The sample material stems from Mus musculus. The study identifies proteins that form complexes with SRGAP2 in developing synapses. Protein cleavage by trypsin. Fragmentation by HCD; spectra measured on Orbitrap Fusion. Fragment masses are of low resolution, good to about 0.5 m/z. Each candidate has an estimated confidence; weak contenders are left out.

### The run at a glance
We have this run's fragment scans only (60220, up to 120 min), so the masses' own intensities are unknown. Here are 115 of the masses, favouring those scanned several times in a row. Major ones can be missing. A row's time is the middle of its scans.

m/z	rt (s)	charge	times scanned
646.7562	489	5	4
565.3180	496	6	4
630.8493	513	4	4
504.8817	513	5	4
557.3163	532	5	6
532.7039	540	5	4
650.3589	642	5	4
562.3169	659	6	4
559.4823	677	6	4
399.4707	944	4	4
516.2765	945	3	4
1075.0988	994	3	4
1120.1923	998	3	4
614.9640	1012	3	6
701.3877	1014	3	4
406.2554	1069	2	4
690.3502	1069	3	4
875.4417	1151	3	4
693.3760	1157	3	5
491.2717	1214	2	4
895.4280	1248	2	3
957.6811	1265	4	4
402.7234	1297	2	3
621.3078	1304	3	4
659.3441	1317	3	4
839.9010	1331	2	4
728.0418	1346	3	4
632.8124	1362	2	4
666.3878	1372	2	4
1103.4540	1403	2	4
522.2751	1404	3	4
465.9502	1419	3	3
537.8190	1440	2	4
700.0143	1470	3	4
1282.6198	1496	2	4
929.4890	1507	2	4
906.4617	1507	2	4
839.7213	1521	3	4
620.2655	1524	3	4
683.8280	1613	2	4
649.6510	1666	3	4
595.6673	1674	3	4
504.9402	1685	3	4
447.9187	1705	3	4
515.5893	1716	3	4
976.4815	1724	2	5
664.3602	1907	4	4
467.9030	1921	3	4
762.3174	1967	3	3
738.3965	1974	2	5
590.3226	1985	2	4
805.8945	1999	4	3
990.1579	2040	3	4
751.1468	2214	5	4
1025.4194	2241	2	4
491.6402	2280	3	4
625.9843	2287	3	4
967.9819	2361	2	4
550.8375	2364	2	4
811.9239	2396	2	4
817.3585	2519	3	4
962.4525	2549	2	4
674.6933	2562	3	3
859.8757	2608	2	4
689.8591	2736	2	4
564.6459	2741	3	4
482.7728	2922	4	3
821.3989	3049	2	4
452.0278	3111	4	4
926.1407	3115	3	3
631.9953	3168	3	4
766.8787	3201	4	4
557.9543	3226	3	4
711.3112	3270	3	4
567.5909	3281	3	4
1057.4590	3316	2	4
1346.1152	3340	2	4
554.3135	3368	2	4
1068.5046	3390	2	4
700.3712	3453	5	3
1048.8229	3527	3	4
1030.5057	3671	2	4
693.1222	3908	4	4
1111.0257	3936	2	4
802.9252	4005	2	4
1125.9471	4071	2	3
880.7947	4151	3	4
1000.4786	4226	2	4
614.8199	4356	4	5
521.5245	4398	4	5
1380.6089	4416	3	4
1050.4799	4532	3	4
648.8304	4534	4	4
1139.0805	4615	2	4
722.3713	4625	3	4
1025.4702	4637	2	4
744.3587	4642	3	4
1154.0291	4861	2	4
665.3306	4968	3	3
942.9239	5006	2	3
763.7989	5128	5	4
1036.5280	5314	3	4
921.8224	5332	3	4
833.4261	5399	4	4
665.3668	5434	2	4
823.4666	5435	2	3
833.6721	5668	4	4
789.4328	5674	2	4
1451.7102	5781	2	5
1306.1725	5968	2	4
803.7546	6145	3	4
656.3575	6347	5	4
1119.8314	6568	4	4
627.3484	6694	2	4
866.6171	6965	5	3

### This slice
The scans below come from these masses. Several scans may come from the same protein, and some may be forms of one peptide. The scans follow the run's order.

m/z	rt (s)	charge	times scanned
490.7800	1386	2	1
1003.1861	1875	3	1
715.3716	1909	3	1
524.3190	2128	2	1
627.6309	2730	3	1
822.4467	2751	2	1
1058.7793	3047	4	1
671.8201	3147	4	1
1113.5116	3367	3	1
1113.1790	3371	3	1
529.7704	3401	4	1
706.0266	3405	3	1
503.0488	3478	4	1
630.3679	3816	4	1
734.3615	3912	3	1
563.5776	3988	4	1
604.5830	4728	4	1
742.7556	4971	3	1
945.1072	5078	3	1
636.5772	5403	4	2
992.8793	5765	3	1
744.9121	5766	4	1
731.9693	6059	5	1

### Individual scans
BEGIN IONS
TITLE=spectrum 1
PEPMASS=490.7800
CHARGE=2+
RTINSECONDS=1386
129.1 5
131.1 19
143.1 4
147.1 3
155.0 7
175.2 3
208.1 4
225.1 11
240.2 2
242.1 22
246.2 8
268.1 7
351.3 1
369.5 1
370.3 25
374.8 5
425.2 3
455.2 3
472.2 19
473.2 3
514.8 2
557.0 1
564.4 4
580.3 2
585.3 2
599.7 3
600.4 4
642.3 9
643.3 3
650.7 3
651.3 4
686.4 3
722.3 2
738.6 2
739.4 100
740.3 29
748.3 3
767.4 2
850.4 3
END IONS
Candidates: {"LQPGLPEAR": "99%"}
Fragment matches: {"y(1)": 175.2, "y(2)": 246.2, "y(4)": 472.2, "y(5)": 585.3, "y(6)": 642.3, "y(7)": 739.4, "y(7)++": 370.3, "b(2)": 242.1, "y(4)-NH3": 455.2, "y(7)-NH3": 722.3, "y(8)-NH3": 850.4, "b(2)-NH3": 225.1, "y(4) isotope": 473.2, "y(6) isotope": 643.3, "y(7) isotope": 740.3}

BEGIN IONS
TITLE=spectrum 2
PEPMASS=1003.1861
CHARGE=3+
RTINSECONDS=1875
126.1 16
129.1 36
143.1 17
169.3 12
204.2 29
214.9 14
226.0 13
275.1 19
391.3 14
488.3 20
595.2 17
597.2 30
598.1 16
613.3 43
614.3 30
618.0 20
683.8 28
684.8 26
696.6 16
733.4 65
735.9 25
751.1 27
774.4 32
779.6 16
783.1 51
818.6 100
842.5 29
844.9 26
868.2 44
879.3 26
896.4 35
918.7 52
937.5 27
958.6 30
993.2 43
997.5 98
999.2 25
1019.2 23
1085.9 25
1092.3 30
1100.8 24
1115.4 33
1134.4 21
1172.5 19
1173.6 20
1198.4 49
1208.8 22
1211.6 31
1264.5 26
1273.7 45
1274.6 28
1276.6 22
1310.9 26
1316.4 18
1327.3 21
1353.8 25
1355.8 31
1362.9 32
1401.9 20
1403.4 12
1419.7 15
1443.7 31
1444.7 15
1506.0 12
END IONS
Candidates: {"GIIDSTHTEQRQVVAVTGDGTNDGPALKK": "99%"}
Fragment matches: {"y(2)": 275.1, "y(6)": 613.3, "y(8)": 842.5, "y(11)": 1115.4, "y(12)": 1172.5, "y(13)": 1273.7, "y(15)": 1443.7, "y(21)++": 1092.3, "y(23)++": 1211.6, "y(26)++": 1362.9, "y(27)++": 1419.7, "b(12)++": 683.8, "b(13)++": 733.4, "b(14)++": 783.1, "b(15)++": 818.6, "b(16)++": 868.2, "b(17)++": 918.7, "b(23)++": 1198.4, "b(26)++": 1310.9, "y(1)-H2O": 129.1, "y(26)-H2O++": 1353.8, "a(2)": 143.1, "prec-H2O+++": 997.5, "y(13) isotope": 1274.6, "y(15) isotope": 1444.7}

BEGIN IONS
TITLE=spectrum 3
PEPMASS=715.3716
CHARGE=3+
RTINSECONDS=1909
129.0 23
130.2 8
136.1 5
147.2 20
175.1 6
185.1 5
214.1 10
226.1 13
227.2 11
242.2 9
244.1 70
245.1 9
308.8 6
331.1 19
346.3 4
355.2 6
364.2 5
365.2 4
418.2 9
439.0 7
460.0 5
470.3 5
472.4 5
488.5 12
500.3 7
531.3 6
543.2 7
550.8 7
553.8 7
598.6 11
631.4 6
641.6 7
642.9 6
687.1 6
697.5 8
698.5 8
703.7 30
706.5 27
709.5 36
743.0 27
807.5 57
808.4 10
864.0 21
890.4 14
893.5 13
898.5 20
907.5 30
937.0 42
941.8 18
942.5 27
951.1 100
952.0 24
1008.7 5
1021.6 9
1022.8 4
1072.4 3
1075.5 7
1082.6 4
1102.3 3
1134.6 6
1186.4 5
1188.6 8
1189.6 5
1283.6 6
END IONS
Candidates: {"SRSERPPTVLMTEELSSPK": "99%"}
Fragment matches: {"y(1)": 147.2, "y(4)": 418.2, "y(5)": 531.3, "y(8)": 890.4, "y(9)": 1021.6, "y(10)": 1134.6, "b(5)++": 308.8, "b(13)++": 743.0, "b(14)++": 807.5, "b(15)++": 864.0, "y(1)-H2O": 129.0, "b(8)-H2O": 893.5, "b(2)-H2O or y(2)-H2O": 226.1, "y(2) or b(2)": 244.1, "y(3) or b(3)": 331.1, "b(16)-H2O++ or y(16)-H2O++": 898.5, "y(16)++ or b(16)++": 907.5, "b(17)-H2O++ or y(17)-H2O++": 941.8, "b(17)++ or y(17)++": 951.1, "prec-H2O+++": 709.5, "y(9) isotope": 1022.8}

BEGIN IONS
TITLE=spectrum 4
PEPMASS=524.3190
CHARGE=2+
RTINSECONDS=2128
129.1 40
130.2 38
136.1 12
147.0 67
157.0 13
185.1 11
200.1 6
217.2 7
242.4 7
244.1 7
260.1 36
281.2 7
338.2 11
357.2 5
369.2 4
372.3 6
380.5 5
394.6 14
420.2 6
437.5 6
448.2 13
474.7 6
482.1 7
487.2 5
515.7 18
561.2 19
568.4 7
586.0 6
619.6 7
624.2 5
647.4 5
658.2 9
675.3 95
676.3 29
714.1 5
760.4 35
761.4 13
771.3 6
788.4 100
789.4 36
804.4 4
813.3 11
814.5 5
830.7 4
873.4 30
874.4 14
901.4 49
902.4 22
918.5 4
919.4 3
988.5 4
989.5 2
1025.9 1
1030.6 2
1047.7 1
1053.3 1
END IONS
Candidates: {"RSGFLNLIK": "99%"}
Fragment matches: {"y(1)": 147.0, "y(2)": 260.1, "y(4)": 487.2, "y(7)": 804.4, "b(4)": 448.2, "b(5)": 561.2, "b(6)": 675.3, "b(6)++": 338.2, "b(7)": 788.4, "b(8)": 901.4, "b(7)-NH3": 771.3, "a(1)": 129.1, "a(4)": 420.2, "y(8)-H2O or a(8)": 873.4, "b(6) isotope": 676.3, "b(7) isotope": 789.4, "b(8) isotope": 902.4}

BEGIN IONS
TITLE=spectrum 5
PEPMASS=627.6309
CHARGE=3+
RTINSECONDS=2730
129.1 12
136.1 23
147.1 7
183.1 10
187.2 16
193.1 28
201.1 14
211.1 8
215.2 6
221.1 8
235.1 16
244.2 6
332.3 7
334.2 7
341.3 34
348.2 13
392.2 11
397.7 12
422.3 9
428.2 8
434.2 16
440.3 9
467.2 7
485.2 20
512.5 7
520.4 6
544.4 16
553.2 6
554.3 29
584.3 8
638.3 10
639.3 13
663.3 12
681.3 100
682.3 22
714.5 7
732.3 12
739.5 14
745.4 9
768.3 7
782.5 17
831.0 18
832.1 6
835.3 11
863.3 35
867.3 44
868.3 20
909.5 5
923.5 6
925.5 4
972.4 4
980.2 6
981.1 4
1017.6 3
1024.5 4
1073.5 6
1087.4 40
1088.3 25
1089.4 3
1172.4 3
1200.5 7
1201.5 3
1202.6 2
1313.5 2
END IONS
Candidates: {"QKYGGM(ox)FAAVEGAYENK as its M+2 isotope": "85%"}
Fragment matches: {"y(1)": 147.1, "y(4)": 553.2, "y(8)": 909.5, "y(16)+++": 584.3, "b(3)++": 211.1, "b(14)++": 745.4, "b(16)++": 867.3, "y(2)-NH3": 244.2, "a(3)": 392.2, "y(1)-H2O or b(2)++": 129.1, "b(6)++ or y(6)++": 341.3, "b(6)-H2O or y(6)-H2O": 663.3, "y(6) or b(6)": 681.3, "imm(Y)": 136.1}

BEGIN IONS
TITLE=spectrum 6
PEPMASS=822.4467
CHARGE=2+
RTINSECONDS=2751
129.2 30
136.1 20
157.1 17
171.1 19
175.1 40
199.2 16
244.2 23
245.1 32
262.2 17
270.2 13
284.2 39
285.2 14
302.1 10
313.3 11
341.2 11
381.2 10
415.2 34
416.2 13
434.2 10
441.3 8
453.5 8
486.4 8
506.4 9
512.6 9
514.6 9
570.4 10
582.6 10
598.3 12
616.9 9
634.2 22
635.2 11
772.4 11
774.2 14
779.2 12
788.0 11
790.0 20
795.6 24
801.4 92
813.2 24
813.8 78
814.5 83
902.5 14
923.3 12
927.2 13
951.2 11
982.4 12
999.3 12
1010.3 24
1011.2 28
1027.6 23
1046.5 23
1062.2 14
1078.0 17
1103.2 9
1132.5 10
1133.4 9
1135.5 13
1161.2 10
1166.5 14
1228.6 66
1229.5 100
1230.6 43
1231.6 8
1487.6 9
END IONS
Candidates: {"RLQLSPWESSVVSR": "99%"}
Fragment matches: {"y(1)": 175.1, "y(2)": 262.2, "y(6)": 634.2, "y(9)": 1046.5, "y(13)": 1487.6, "b(2)": 270.2, "b(5)": 598.3, "b(7)++": 441.3, "y(1)-H2O": 157.1, "y(2)-NH3": 245.1, "y(11)-NH3": 1229.5, "b(3)-NH3": 381.2, "b(10)-H2O": 1166.5, "a(1)": 129.2, "a(5)": 570.4, "prec-H2O++": 813.8, "y(6) isotope": 635.2, "y(11)-NH3 isotope": 1230.6}

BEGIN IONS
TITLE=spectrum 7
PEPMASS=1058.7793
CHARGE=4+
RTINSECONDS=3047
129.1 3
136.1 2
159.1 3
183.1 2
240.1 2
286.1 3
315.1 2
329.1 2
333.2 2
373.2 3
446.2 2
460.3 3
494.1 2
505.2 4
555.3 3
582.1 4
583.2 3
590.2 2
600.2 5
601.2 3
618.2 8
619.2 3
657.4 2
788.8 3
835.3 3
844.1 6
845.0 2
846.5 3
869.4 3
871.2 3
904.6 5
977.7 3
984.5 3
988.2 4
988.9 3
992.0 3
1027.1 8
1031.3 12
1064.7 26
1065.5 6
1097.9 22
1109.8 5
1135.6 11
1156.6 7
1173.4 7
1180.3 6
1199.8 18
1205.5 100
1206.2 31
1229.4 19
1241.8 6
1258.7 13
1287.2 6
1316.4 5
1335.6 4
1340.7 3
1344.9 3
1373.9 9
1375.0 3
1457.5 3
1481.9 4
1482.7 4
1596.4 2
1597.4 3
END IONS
Candidates: {"LGDSSSAPLLVTQSEGTDLSSRTQNPQNHLLLSQEGHSAR as its M+1 isotope": "85%"}
Fragment matches: {"y(3)": 333.2, "y(9)": 984.5, "y(15)++": 844.1, "y(25)++": 1373.9, "y(27)++": 1481.9, "y(28)+++": 1031.3, "y(29)++": 1596.4, "y(29)+++": 1064.7, "y(30)+++": 1097.9, "y(31)+++": 1135.6, "y(33)+++": 1205.5, "y(34)+++": 1229.4, "b(3)": 286.1, "b(4)": 373.2, "b(5)": 460.3, "b(7)": 618.2, "y(3)-H2O": 315.1, "b(7)-H2O": 600.2, "b(7) isotope": 619.2}

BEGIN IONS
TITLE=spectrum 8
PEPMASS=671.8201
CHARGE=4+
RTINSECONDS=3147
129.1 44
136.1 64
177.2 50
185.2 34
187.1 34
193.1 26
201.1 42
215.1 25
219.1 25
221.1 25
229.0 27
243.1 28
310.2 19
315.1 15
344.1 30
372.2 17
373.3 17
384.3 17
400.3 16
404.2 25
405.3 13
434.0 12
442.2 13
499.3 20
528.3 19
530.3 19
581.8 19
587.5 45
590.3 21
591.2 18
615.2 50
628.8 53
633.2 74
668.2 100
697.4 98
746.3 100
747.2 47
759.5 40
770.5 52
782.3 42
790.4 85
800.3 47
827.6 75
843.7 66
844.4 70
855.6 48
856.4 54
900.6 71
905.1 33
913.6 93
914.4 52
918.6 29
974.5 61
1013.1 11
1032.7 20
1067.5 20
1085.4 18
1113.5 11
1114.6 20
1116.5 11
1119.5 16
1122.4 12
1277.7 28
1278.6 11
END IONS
Candidates: {"RSQSSSLLDMGNMSASDLDVADRTK": "99%"}
Fragment matches: {"y(3)": 404.2, "y(5)": 590.3, "y(9)": 1032.7, "y(10)": 1119.5, "y(12)": 1277.7, "y(15)++": 790.4, "y(16)++": 856.4, "y(17)++": 913.6, "y(21)++": 1113.5, "y(24)+++": 843.7, "b(3)": 372.2, "b(6)": 633.2, "b(7)": 746.3, "b(9)": 974.5, "b(11)++": 581.8, "b(4)-NH3": 442.2, "b(5)-H2O": 528.3, "b(6)-H2O": 615.2, "a(3)": 344.1, "a(1) or y(1)-H2O": 129.1, "b(7) isotope": 747.2, "y(12) isotope": 1278.6}

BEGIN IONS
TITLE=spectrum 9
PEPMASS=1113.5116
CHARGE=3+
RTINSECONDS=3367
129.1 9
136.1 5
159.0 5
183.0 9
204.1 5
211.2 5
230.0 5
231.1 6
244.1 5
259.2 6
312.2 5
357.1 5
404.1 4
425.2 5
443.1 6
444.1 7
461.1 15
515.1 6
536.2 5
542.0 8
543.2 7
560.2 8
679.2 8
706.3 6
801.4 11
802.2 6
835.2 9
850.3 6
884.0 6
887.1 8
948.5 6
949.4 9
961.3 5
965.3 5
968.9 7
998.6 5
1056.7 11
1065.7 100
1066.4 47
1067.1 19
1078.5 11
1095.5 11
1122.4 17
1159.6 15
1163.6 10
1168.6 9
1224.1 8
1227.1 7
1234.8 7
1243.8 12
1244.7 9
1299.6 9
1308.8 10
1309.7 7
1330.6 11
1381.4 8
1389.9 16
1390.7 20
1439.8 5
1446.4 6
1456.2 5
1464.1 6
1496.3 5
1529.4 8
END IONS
Candidates: {"SGNSDVYENEIPGGQYTNLHFQAHSMGLGSK as its M+1 isotope": "80%"}
Fragment matches: {"y(4)": 404.1, "y(7)": 679.2, "y(12)": 1299.6, "y(20)++": 1065.7, "y(21)++": 1122.4, "y(23)++": 1243.8, "y(25)++": 1389.9, "b(3)": 259.2, "b(6)": 560.2, "b(10)": 1095.5, "y(1)-H2O": 129.1, "y(20)-H2O++": 1056.7, "b(7)-NH3": 706.3, "b(8)-NH3": 835.2, "b(9)-H2O": 948.5, "b(9)-NH3": 949.4, "b(5) or y(5)": 461.1, "imm(Y)": 136.1}

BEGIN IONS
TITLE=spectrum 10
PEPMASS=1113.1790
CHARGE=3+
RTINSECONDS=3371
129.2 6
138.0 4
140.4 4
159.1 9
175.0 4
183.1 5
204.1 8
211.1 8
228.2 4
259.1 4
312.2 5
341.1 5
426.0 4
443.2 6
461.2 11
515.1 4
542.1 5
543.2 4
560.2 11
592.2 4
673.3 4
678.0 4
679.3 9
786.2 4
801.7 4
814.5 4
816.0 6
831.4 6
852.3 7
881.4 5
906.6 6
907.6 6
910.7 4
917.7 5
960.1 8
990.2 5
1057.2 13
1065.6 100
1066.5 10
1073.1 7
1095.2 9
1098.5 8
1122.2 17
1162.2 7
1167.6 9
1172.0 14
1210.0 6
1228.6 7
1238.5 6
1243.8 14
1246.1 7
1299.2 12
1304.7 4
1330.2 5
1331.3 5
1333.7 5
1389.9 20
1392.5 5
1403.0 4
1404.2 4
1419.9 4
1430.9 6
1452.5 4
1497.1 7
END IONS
Candidates: {"SGNSDVYENEIPGGQYTNLHFQAHSMGLGSK": "90%"}
Fragment matches: {"y(6)": 592.2, "y(7)": 679.3, "y(15)++": 814.5, "y(20)++": 1065.6, "y(21)++": 1122.2, "y(23)++": 1243.8, "y(25)++": 1389.9, "b(3)": 259.1, "b(6)": 560.2, "b(8)": 852.3, "b(10)": 1095.2, "b(17)++": 906.6, "b(21)++": 1162.2, "b(24)++": 1330.2, "y(24)-H2O++": 1299.2, "b(6)-H2O": 542.1, "y(5) or b(5)": 461.2}

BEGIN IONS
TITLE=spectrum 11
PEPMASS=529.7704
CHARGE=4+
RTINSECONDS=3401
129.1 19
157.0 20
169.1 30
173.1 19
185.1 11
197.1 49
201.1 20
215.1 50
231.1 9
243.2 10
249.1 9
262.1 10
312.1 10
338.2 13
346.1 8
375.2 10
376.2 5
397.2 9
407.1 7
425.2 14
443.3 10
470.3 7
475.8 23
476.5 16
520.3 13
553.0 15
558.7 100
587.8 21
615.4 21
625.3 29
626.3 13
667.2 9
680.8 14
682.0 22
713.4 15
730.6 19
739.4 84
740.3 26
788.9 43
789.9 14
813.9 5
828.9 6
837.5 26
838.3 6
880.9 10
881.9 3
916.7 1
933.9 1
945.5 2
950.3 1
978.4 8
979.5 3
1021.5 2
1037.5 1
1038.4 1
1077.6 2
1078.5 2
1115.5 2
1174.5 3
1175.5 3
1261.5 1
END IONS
Candidates: {"EILSPVDIIDRNNHHNMV": "99%"}
Fragment matches: {"y(2)": 249.1, "y(8)": 1021.5, "y(11)++": 682.0, "y(12)++": 739.4, "y(13)++": 788.9, "y(14)++": 837.5, "y(14)+++": 558.7, "y(15)++": 880.9, "y(15)+++": 587.8, "b(2)": 243.2, "b(4)": 443.3, "b(17)+++": 667.2, "y(2)-H2O": 231.1, "y(3)-NH3": 346.1, "b(3)-H2O": 338.2, "b(4)-H2O": 425.2, "b(10)-H2O": 1077.6, "a(2)": 215.1, "y(10)++ or y(16)+++": 625.3, "b(10)-H2O isotope": 1078.5}

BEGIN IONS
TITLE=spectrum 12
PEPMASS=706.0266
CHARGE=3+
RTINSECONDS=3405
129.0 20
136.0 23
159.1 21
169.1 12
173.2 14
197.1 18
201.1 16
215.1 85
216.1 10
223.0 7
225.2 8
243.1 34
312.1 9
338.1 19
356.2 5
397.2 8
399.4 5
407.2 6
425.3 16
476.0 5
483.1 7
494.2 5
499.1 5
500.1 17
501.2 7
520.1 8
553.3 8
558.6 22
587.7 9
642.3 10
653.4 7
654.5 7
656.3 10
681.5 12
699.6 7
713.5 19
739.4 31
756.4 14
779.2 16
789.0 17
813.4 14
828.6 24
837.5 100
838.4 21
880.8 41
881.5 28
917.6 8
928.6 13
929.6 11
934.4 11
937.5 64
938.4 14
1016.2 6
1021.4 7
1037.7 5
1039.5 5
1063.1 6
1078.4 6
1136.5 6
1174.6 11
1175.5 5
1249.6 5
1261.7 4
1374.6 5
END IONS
Same neutral mass as scan 11, in a different charge state and at about the same time. Recurring here: that scan's b(2), y(8), y(12)++, y(13)++, y(14)++, y(14)+++, y(15)++ and y(15)+++.
Candidates: {"EILSPVDIIDRNNHHNMV": "99%"}
Fragment matches: {"y(4)": 500.1, "y(8)": 1021.4, "y(9)": 1136.5, "y(10)": 1249.6, "y(12)++": 739.4, "y(13)++": 789.0, "y(14)++": 837.5, "y(14)+++": 558.6, "y(15)++": 880.8, "y(15)+++": 587.7, "y(16)++": 937.5, "b(2)": 243.1, "b(3)": 356.2, "b(16)++": 934.4, "y(14)-H2O++": 828.6, "y(16)-H2O++": 928.6, "b(2)-H2O": 225.2, "b(3)-H2O": 338.1, "b(4)-H2O": 425.3, "a(2)": 215.1, "y(4) isotope": 501.2}

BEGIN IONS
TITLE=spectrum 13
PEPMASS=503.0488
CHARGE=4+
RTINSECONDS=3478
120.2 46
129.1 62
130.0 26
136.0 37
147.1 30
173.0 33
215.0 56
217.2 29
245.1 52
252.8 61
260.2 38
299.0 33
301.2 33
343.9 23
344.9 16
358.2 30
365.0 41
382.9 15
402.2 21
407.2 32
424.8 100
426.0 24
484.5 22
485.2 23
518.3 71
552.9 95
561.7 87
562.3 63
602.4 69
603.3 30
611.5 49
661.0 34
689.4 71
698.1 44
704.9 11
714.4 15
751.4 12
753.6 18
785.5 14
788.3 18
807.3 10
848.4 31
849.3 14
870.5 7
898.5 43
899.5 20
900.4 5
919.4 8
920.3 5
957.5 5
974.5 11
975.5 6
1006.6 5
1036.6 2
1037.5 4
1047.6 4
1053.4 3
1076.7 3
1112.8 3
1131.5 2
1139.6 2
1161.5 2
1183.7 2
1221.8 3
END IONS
Candidates: {"FTRVPLALHSVVGQPFLK": "99%"}
Fragment matches: {"y(1)": 147.1, "y(2)": 260.2, "y(3)": 407.2, "y(6)": 689.4, "y(7)": 788.3, "y(9)": 974.5, "y(13)++": 704.9, "b(5)++": 301.2, "b(6)": 714.4, "b(6)++": 358.2, "b(7)": 785.5, "b(8)": 898.5, "b(9)++": 518.3, "b(10)++": 561.7, "b(11)": 1221.8, "b(11)++": 611.5, "b(12)++": 661.0, "y(1)-H2O": 129.1, "y(9)-NH3": 957.5, "b(10)-H2O++": 552.9, "b(11)-H2O++": 602.4, "b(4)++ or y(4)++": 252.8, "y(14)++ or b(14)++": 753.6, "imm(F)": 120.2, "b(8) isotope": 899.5, "y(9) isotope": 975.5}

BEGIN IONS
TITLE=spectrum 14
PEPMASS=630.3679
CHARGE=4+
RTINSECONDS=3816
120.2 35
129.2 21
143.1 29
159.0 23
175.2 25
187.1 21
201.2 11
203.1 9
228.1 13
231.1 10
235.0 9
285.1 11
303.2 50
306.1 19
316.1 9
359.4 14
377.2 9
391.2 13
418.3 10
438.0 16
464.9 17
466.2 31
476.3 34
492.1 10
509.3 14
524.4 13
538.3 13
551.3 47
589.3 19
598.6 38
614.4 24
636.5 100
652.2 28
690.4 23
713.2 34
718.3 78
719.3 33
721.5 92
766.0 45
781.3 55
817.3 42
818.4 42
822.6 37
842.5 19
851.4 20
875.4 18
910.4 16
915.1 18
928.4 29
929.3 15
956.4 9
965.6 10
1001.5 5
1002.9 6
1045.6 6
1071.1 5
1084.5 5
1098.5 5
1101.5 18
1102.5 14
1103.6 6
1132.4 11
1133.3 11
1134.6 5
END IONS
Candidates: {"TGLPPSRRLPGAIDVIGQTITISR": "90%"}
Fragment matches: {"y(1)": 175.2, "y(4)": 476.3, "y(5)": 589.3, "y(6)": 690.4, "y(7)": 818.4, "y(8)": 875.4, "b(2)": 159.0, "b(5)": 466.2, "b(10)++": 538.3, "b(11)": 1132.4, "b(15)++": 766.0, "b(16)++": 822.6, "b(17)++": 851.4, "b(18)++": 915.1, "b(19)++": 965.6}

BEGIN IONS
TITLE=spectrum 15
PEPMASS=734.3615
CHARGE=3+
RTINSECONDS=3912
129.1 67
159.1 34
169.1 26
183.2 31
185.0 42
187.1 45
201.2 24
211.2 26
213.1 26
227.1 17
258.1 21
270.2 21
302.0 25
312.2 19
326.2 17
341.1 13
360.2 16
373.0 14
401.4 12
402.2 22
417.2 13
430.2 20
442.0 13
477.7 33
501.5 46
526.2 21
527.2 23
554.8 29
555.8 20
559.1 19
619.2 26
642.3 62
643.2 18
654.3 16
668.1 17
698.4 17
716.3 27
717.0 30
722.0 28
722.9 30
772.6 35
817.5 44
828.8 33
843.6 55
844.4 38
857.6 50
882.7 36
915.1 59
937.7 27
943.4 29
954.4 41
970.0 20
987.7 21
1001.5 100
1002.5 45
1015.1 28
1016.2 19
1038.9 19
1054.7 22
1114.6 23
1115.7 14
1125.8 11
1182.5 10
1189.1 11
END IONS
Candidates: {"AGEDGEVSGEGVLPFDPKELR": "99%"}
Fragment matches: {"y(3)": 417.2, "y(5)": 642.3, "y(8)": 1001.5, "y(8)++": 501.5, "y(9)": 1114.6, "y(14)++": 772.6, "y(17)++": 915.1, "b(2)": 129.1, "b(3)": 258.1, "b(4)": 373.0, "b(5)": 430.2, "b(6)": 559.1, "b(15)++": 722.9, "b(17)++": 828.8, "y(2)-H2O": 270.2, "b(13)-H2O": 1182.5, "y(5) isotope": 643.2, "y(8) isotope": 1002.5, "y(9) isotope": 1115.7}

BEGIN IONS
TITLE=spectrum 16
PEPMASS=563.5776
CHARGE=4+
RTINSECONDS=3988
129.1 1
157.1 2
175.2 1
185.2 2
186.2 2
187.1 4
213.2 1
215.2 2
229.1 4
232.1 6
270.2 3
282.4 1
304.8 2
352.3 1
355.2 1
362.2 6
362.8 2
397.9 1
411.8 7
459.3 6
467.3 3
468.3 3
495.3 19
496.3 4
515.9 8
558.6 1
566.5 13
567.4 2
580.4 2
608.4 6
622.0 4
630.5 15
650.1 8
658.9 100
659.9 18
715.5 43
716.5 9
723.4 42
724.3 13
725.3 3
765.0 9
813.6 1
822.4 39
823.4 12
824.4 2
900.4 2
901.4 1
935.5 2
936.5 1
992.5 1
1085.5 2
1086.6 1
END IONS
Candidates: {"RLPGAIDVIGQTITISRVEGR": "99%"}
Fragment matches: {"y(2)": 232.1, "y(9)++": 515.9, "y(10)++": 566.5, "y(11)++": 630.5, "y(12)++": 658.9, "y(13)++": 715.5, "y(14)++": 765.0, "b(2)": 270.2, "b(5)": 495.3, "b(6)": 608.4, "b(6)++": 304.8, "b(7)": 723.4, "b(7)++": 362.2, "b(8)++": 411.8, "b(9)": 935.5, "y(2)-NH3": 215.2, "y(8)-NH3": 900.4, "y(12)-H2O++": 650.1, "a(5)": 467.3, "b(8) or y(15)++": 822.4, "b(5) isotope": 496.3, "b(7) isotope": 724.3, "y(8)-NH3 isotope": 901.4, "b(9) isotope": 936.5}

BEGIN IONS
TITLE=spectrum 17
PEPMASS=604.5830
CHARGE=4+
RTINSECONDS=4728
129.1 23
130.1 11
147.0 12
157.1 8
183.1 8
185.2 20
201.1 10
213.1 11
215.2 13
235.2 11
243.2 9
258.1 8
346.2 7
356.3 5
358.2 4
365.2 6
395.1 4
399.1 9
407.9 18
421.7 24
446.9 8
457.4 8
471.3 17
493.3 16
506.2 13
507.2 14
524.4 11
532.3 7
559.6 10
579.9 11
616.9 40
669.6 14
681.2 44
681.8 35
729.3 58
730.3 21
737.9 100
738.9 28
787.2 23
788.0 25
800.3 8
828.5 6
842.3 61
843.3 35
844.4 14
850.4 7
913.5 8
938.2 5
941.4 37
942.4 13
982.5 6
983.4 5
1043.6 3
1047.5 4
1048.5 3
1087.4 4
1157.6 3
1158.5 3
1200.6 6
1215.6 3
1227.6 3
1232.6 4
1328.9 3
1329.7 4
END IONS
Candidates: {"SNRLEELVLENAGLRIDFAQK": "99%"}
Fragment matches: {"y(1)": 147.0, "y(3)": 346.2, "y(4)": 493.3, "y(9)": 1047.5, "y(9)++": 524.4, "y(11)": 1232.6, "y(11)++": 616.9, "y(12)++": 681.2, "y(13)++": 737.9, "y(14)++": 787.2, "b(3)": 358.2, "b(6)": 729.3, "b(6)++": 365.2, "b(7)": 842.3, "b(7)++": 421.7, "b(8)": 941.4, "y(1)-H2O": 129.1, "y(2)-NH3": 258.1, "y(11)-NH3": 1215.6, "a(8)": 913.5, "b(4) or b(8)++": 471.3, "b(6) isotope": 730.3, "b(7) isotope": 843.3, "b(8) isotope": 942.4}

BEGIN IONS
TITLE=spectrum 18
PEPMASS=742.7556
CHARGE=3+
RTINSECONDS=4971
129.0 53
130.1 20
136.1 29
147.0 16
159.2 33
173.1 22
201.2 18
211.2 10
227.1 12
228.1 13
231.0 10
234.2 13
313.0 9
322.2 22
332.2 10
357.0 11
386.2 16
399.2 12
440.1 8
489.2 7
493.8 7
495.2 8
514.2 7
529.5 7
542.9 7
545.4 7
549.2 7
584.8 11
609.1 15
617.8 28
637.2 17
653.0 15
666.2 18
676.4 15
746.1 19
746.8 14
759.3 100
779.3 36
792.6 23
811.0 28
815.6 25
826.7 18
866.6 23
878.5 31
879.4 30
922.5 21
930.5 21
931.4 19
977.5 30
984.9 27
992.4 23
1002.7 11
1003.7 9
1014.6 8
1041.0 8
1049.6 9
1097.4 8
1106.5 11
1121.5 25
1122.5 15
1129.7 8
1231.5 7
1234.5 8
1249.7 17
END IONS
Candidates: {"RLEPLGIVVKELTGDMQLSK": "99%"}
Fragment matches: {"y(1)": 147.0, "y(8)": 879.4, "y(9)": 992.4, "y(10)": 1121.5, "y(11)": 1249.7, "y(18)+++": 653.0, "b(3)": 399.2, "b(6)": 666.2, "b(7)": 779.3, "b(8)": 878.5, "b(9)": 977.5, "b(9)++": 489.2, "b(11)": 1234.5, "b(11)++": 617.8, "b(15)++": 811.0, "b(16)+++": 584.8, "b(19)++": 1041.0, "y(11)-H2O": 1231.5, "a(1) or y(1)-H2O": 129.0, "y(10) isotope": 1122.5}

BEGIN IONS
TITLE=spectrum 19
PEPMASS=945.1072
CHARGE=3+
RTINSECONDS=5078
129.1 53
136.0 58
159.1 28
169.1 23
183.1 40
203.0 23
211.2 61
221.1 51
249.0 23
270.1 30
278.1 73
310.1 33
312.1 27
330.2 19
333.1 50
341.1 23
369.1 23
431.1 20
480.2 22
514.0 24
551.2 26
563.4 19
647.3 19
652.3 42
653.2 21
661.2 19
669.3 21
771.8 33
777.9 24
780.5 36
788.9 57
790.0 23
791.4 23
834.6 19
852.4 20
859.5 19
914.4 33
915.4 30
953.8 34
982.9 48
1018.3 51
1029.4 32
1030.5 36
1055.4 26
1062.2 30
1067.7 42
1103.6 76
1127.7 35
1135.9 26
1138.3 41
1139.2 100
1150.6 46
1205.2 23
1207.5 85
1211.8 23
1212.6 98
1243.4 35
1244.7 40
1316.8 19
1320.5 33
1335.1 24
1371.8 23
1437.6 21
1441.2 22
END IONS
Candidates: {"YGGMFAAVEGAYENKTIDFDAYSVGR as its M+2 isotope": "80%", "YGGMFAAVEGAYEN(deam)KTIDFDAYSVGR as its M+1 isotope": "20%"}
The extra dalton could be deamidation or an isotope peak.
Fragment matches under the best match: {"y(6)": 652.3, "y(8)": 914.4, "y(9)": 1029.4, "y(11)": 1243.4, "y(12)": 1371.8, "y(17)++": 953.8, "y(18)++": 1018.3, "y(19)++": 1067.7, "y(21)++": 1138.3, "y(22)++": 1211.8, "y(23)+++": 852.4, "y(25)++": 1335.1, "b(2)": 221.1, "b(3)": 278.1, "b(22)++": 1207.5, "b(2)-H2O": 203.0, "imm(Y)": 136.0, "y(6) isotope": 653.2}

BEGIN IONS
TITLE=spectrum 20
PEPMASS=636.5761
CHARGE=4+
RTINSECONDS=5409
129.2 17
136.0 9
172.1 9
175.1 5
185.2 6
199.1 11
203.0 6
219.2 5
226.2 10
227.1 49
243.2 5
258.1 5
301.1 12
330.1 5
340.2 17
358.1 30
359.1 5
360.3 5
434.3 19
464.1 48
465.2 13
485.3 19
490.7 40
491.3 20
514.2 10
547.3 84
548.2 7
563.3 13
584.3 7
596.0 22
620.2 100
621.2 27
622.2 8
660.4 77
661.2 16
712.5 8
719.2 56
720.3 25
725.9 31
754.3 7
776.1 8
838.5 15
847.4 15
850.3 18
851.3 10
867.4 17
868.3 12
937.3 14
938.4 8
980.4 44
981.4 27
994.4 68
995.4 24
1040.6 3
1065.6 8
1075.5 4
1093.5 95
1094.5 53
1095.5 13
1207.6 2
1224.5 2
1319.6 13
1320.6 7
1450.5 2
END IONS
Candidates: {"EPLLRVAVTGGTHGNEMCGVYLAR": "90%"}
Fragment matches: {"y(1)": 175.1, "y(13)": 1450.5, "y(13)++": 725.9, "y(14)++": 754.3, "b(2)": 227.1, "b(3)": 340.2, "b(9)++": 490.7, "b(11)++": 547.3, "y(6)-H2O": 660.4, "b(11)-H2O": 1075.5, "a(2)": 199.1, "a(11)": 1065.6, "b(11) or b(21)++": 1093.5, "imm(Y)": 136.0}

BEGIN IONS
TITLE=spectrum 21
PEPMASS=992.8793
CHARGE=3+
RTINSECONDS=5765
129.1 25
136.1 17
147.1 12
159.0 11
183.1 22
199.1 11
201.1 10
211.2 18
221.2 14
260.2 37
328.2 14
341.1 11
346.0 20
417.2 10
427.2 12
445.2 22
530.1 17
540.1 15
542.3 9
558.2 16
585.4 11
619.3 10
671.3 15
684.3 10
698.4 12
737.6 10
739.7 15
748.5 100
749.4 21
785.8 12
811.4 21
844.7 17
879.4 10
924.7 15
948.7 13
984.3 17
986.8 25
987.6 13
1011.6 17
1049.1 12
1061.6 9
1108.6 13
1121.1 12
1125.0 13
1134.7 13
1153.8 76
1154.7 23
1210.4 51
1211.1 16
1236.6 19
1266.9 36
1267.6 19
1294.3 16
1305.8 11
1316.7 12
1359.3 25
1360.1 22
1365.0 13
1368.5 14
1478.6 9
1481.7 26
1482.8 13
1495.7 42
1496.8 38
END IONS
Candidates: {"ESEVLIGNLGDKLIPPQDILRDVSDLK": "90%"}
Fragment matches: {"y(1)": 147.1, "y(2)": 260.2, "y(13)": 1495.7, "y(13)++": 748.5, "y(18)++": 1011.6, "y(20)++": 1125.0, "y(21)++": 1153.8, "y(22)++": 1210.4, "y(23)++": 1266.9, "y(24)++": 1316.7, "b(3)": 346.0, "b(5)": 558.2, "b(6)": 671.3, "b(13)": 1368.5, "b(14)": 1481.7, "b(25)++": 1359.3, "y(1)-H2O": 129.1, "b(2)-H2O": 199.1, "b(5)-H2O": 540.1, "a(4) or y(7)++": 417.2, "b(4) or y(4)-NH3": 445.2, "b(14) isotope": 1482.8, "y(13) isotope": 1496.8}

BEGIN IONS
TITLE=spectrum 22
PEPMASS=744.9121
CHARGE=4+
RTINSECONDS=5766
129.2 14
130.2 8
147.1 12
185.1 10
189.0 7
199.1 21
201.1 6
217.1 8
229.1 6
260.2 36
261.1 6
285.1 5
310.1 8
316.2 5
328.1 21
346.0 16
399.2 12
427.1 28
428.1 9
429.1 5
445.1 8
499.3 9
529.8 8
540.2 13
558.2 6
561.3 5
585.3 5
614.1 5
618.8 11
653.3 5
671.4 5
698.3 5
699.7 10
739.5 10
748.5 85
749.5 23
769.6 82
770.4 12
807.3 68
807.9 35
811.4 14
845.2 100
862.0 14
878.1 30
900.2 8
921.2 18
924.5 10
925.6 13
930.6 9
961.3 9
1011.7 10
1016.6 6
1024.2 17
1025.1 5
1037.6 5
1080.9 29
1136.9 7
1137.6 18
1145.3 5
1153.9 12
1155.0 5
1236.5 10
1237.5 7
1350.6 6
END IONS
The same neutral mass as scan 21, in a different charge state and at about the same time. The peaks in common include scan 21's b(3), b(5), b(6), y(1), y(2), y(13)++, y(18)++ and y(21)++.
Candidates: {"ESEVLIGNLGDKLIPPQDILRDVSDLK": "99%"}
Fragment matches: {"y(1)": 147.1, "y(2)": 260.2, "y(5)": 561.3, "y(9)++": 529.8, "y(13)++": 748.5, "y(13)+++": 499.3, "y(15)++": 862.0, "y(16)++": 925.6, "y(18)++": 1011.7, "y(21)++": 1153.9, "y(21)+++": 769.6, "y(22)+++": 807.3, "y(23)+++": 845.2, "y(24)+++": 878.1, "y(25)+++": 921.2, "b(2)": 217.1, "b(3)": 346.0, "b(5)": 558.2, "b(6)": 671.4, "b(19)++": 1016.6, "y(1)-H2O": 129.2, "y(13)-H2O++": 739.5, "b(2)-H2O": 199.1, "b(3)-H2O": 328.1, "b(4)-H2O": 427.1, "b(5)-H2O": 540.2, "b(6)-H2O": 653.3, "a(2)": 189.0, "b(4)-H2O isotope": 428.1}

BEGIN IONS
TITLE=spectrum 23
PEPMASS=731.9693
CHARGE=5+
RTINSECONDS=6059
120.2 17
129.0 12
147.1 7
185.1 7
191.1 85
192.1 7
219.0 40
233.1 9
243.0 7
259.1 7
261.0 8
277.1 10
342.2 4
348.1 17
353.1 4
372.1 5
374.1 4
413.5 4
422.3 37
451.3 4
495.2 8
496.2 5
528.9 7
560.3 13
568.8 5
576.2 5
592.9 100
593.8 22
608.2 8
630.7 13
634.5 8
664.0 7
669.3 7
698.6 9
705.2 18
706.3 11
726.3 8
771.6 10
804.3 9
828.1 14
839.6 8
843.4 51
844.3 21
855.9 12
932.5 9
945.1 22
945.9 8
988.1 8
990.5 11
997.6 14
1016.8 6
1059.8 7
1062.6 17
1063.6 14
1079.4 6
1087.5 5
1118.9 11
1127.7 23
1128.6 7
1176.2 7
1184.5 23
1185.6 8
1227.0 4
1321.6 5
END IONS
Candidates: {"AFEMEFDLDKALEEVPIHIEDPPFPSVRQEK": "99%"}
Fragment matches: {"y(1)": 147.1, "y(4)": 560.3, "y(7)": 843.4, "y(7)++": 422.3, "y(8)": 990.5, "y(9)": 1087.5, "y(10)": 1184.5, "y(10)++": 592.9, "y(13)++": 771.6, "y(16)++": 945.1, "b(2)": 219.0, "b(3)": 348.1, "b(5)": 608.2, "b(29)+++": 1127.7, "y(1)-H2O": 129.0, "y(2)-NH3": 259.1, "a(2)": 191.1, "imm(F)": 120.2, "y(7) isotope": 844.3, "y(10) isotope": 1185.6}

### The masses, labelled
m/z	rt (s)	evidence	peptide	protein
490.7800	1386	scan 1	LQPGLPEAR	Carmil1
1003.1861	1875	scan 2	GIIDSTHTEQRQVVAVTGDGTNDGPALKK	Atp2b2
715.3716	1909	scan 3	SRSERPPTVLMTEELSSPK	Carmil1
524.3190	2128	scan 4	RSGFLNLIK	Carmil1
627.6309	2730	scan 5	QKYGGM(ox)FAAVEGAYENK as its M+2 isotope	Crmp1
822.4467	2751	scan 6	RLQLSPWESSVVSR	Map7
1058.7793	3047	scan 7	LGDSSSAPLLVTQSEGTDLSSRTQNPQNHLLLSQEGHSAR as its M+1 isotope	Akap10
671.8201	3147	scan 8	RSQSSSLLDMGNMSASDLDVADRTK	Exoc1
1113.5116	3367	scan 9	SGNSDVYENEIPGGQYTNLHFQAHSMGLGSK as its M+1 isotope (uncertain)	Pc, if the peptide is right
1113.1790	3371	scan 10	SGNSDVYENEIPGGQYTNLHFQAHSMGLGSK	Pc
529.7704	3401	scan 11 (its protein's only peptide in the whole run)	EILSPVDIIDRNNHHNMV	Plpp3 (rests on one peptide)
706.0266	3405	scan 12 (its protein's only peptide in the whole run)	EILSPVDIIDRNNHHNMV	Plpp3 (rests on one peptide)
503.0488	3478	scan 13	FTRVPLALHSVVGQPFLK	Cdk12
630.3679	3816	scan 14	TGLPPSRRLPGAIDVIGQTITISR	a variant or close relative of Fip1l1
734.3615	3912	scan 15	AGEDGEVSGEGVLPFDPKELR	Ascc3
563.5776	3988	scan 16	RLPGAIDVIGQTITISRVEGR	Fip1l1
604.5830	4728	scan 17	SNRLEELVLENAGLRIDFAQK	Carmil1
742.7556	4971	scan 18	RLEPLGIVVKELTGDMQLSK	Ascc3
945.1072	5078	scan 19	YGGMFAAVEGAYENKTIDFDAYSVGR as its M+2 isotope (uncertain)	Crmp1
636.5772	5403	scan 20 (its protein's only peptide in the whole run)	EPLLRVAVTGGTHGNEMCGVYLAR	Acy3 (rests on one peptide)
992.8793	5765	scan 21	ESEVLIGNLGDKLIPPQDILRDVSDLK	Exoc4
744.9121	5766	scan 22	ESEVLIGNLGDKLIPPQDILRDVSDLK	Exoc4
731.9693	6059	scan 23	AFEMEFDLDKALEEVPIHIEDPPFPSVRQEK	Carmil1

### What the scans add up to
- Scans 1, 3, 4, 17 and 23: 5 peptides of F-actin-uncapping protein LRRC16A (Carmil1, Q6EDY6). These scans cover residues 245-265, 939-969, 1069-1077, 1080-1098 and 1216-1224 of its 1374 residues.
- Scans 5 and 19: 2 peptides of Dihydropyrimidinase-related protein 1 (Crmp1, Q6P1J1). These scans cover residues 30-57 of its 686 residues.
- Scans 14 and 16: 2 peptides of Pre-mRNA 3'-end-processing factor FIP1 (Fip1l1, Q9D824) or of its close relatives.
- Scans 15 and 18: 2 peptides of Activating signal cointegrator 1 complex subunit 3 (Ascc3, E9PZJ8). These scans cover residues 354-374 and 554-573 of its 2198 residues.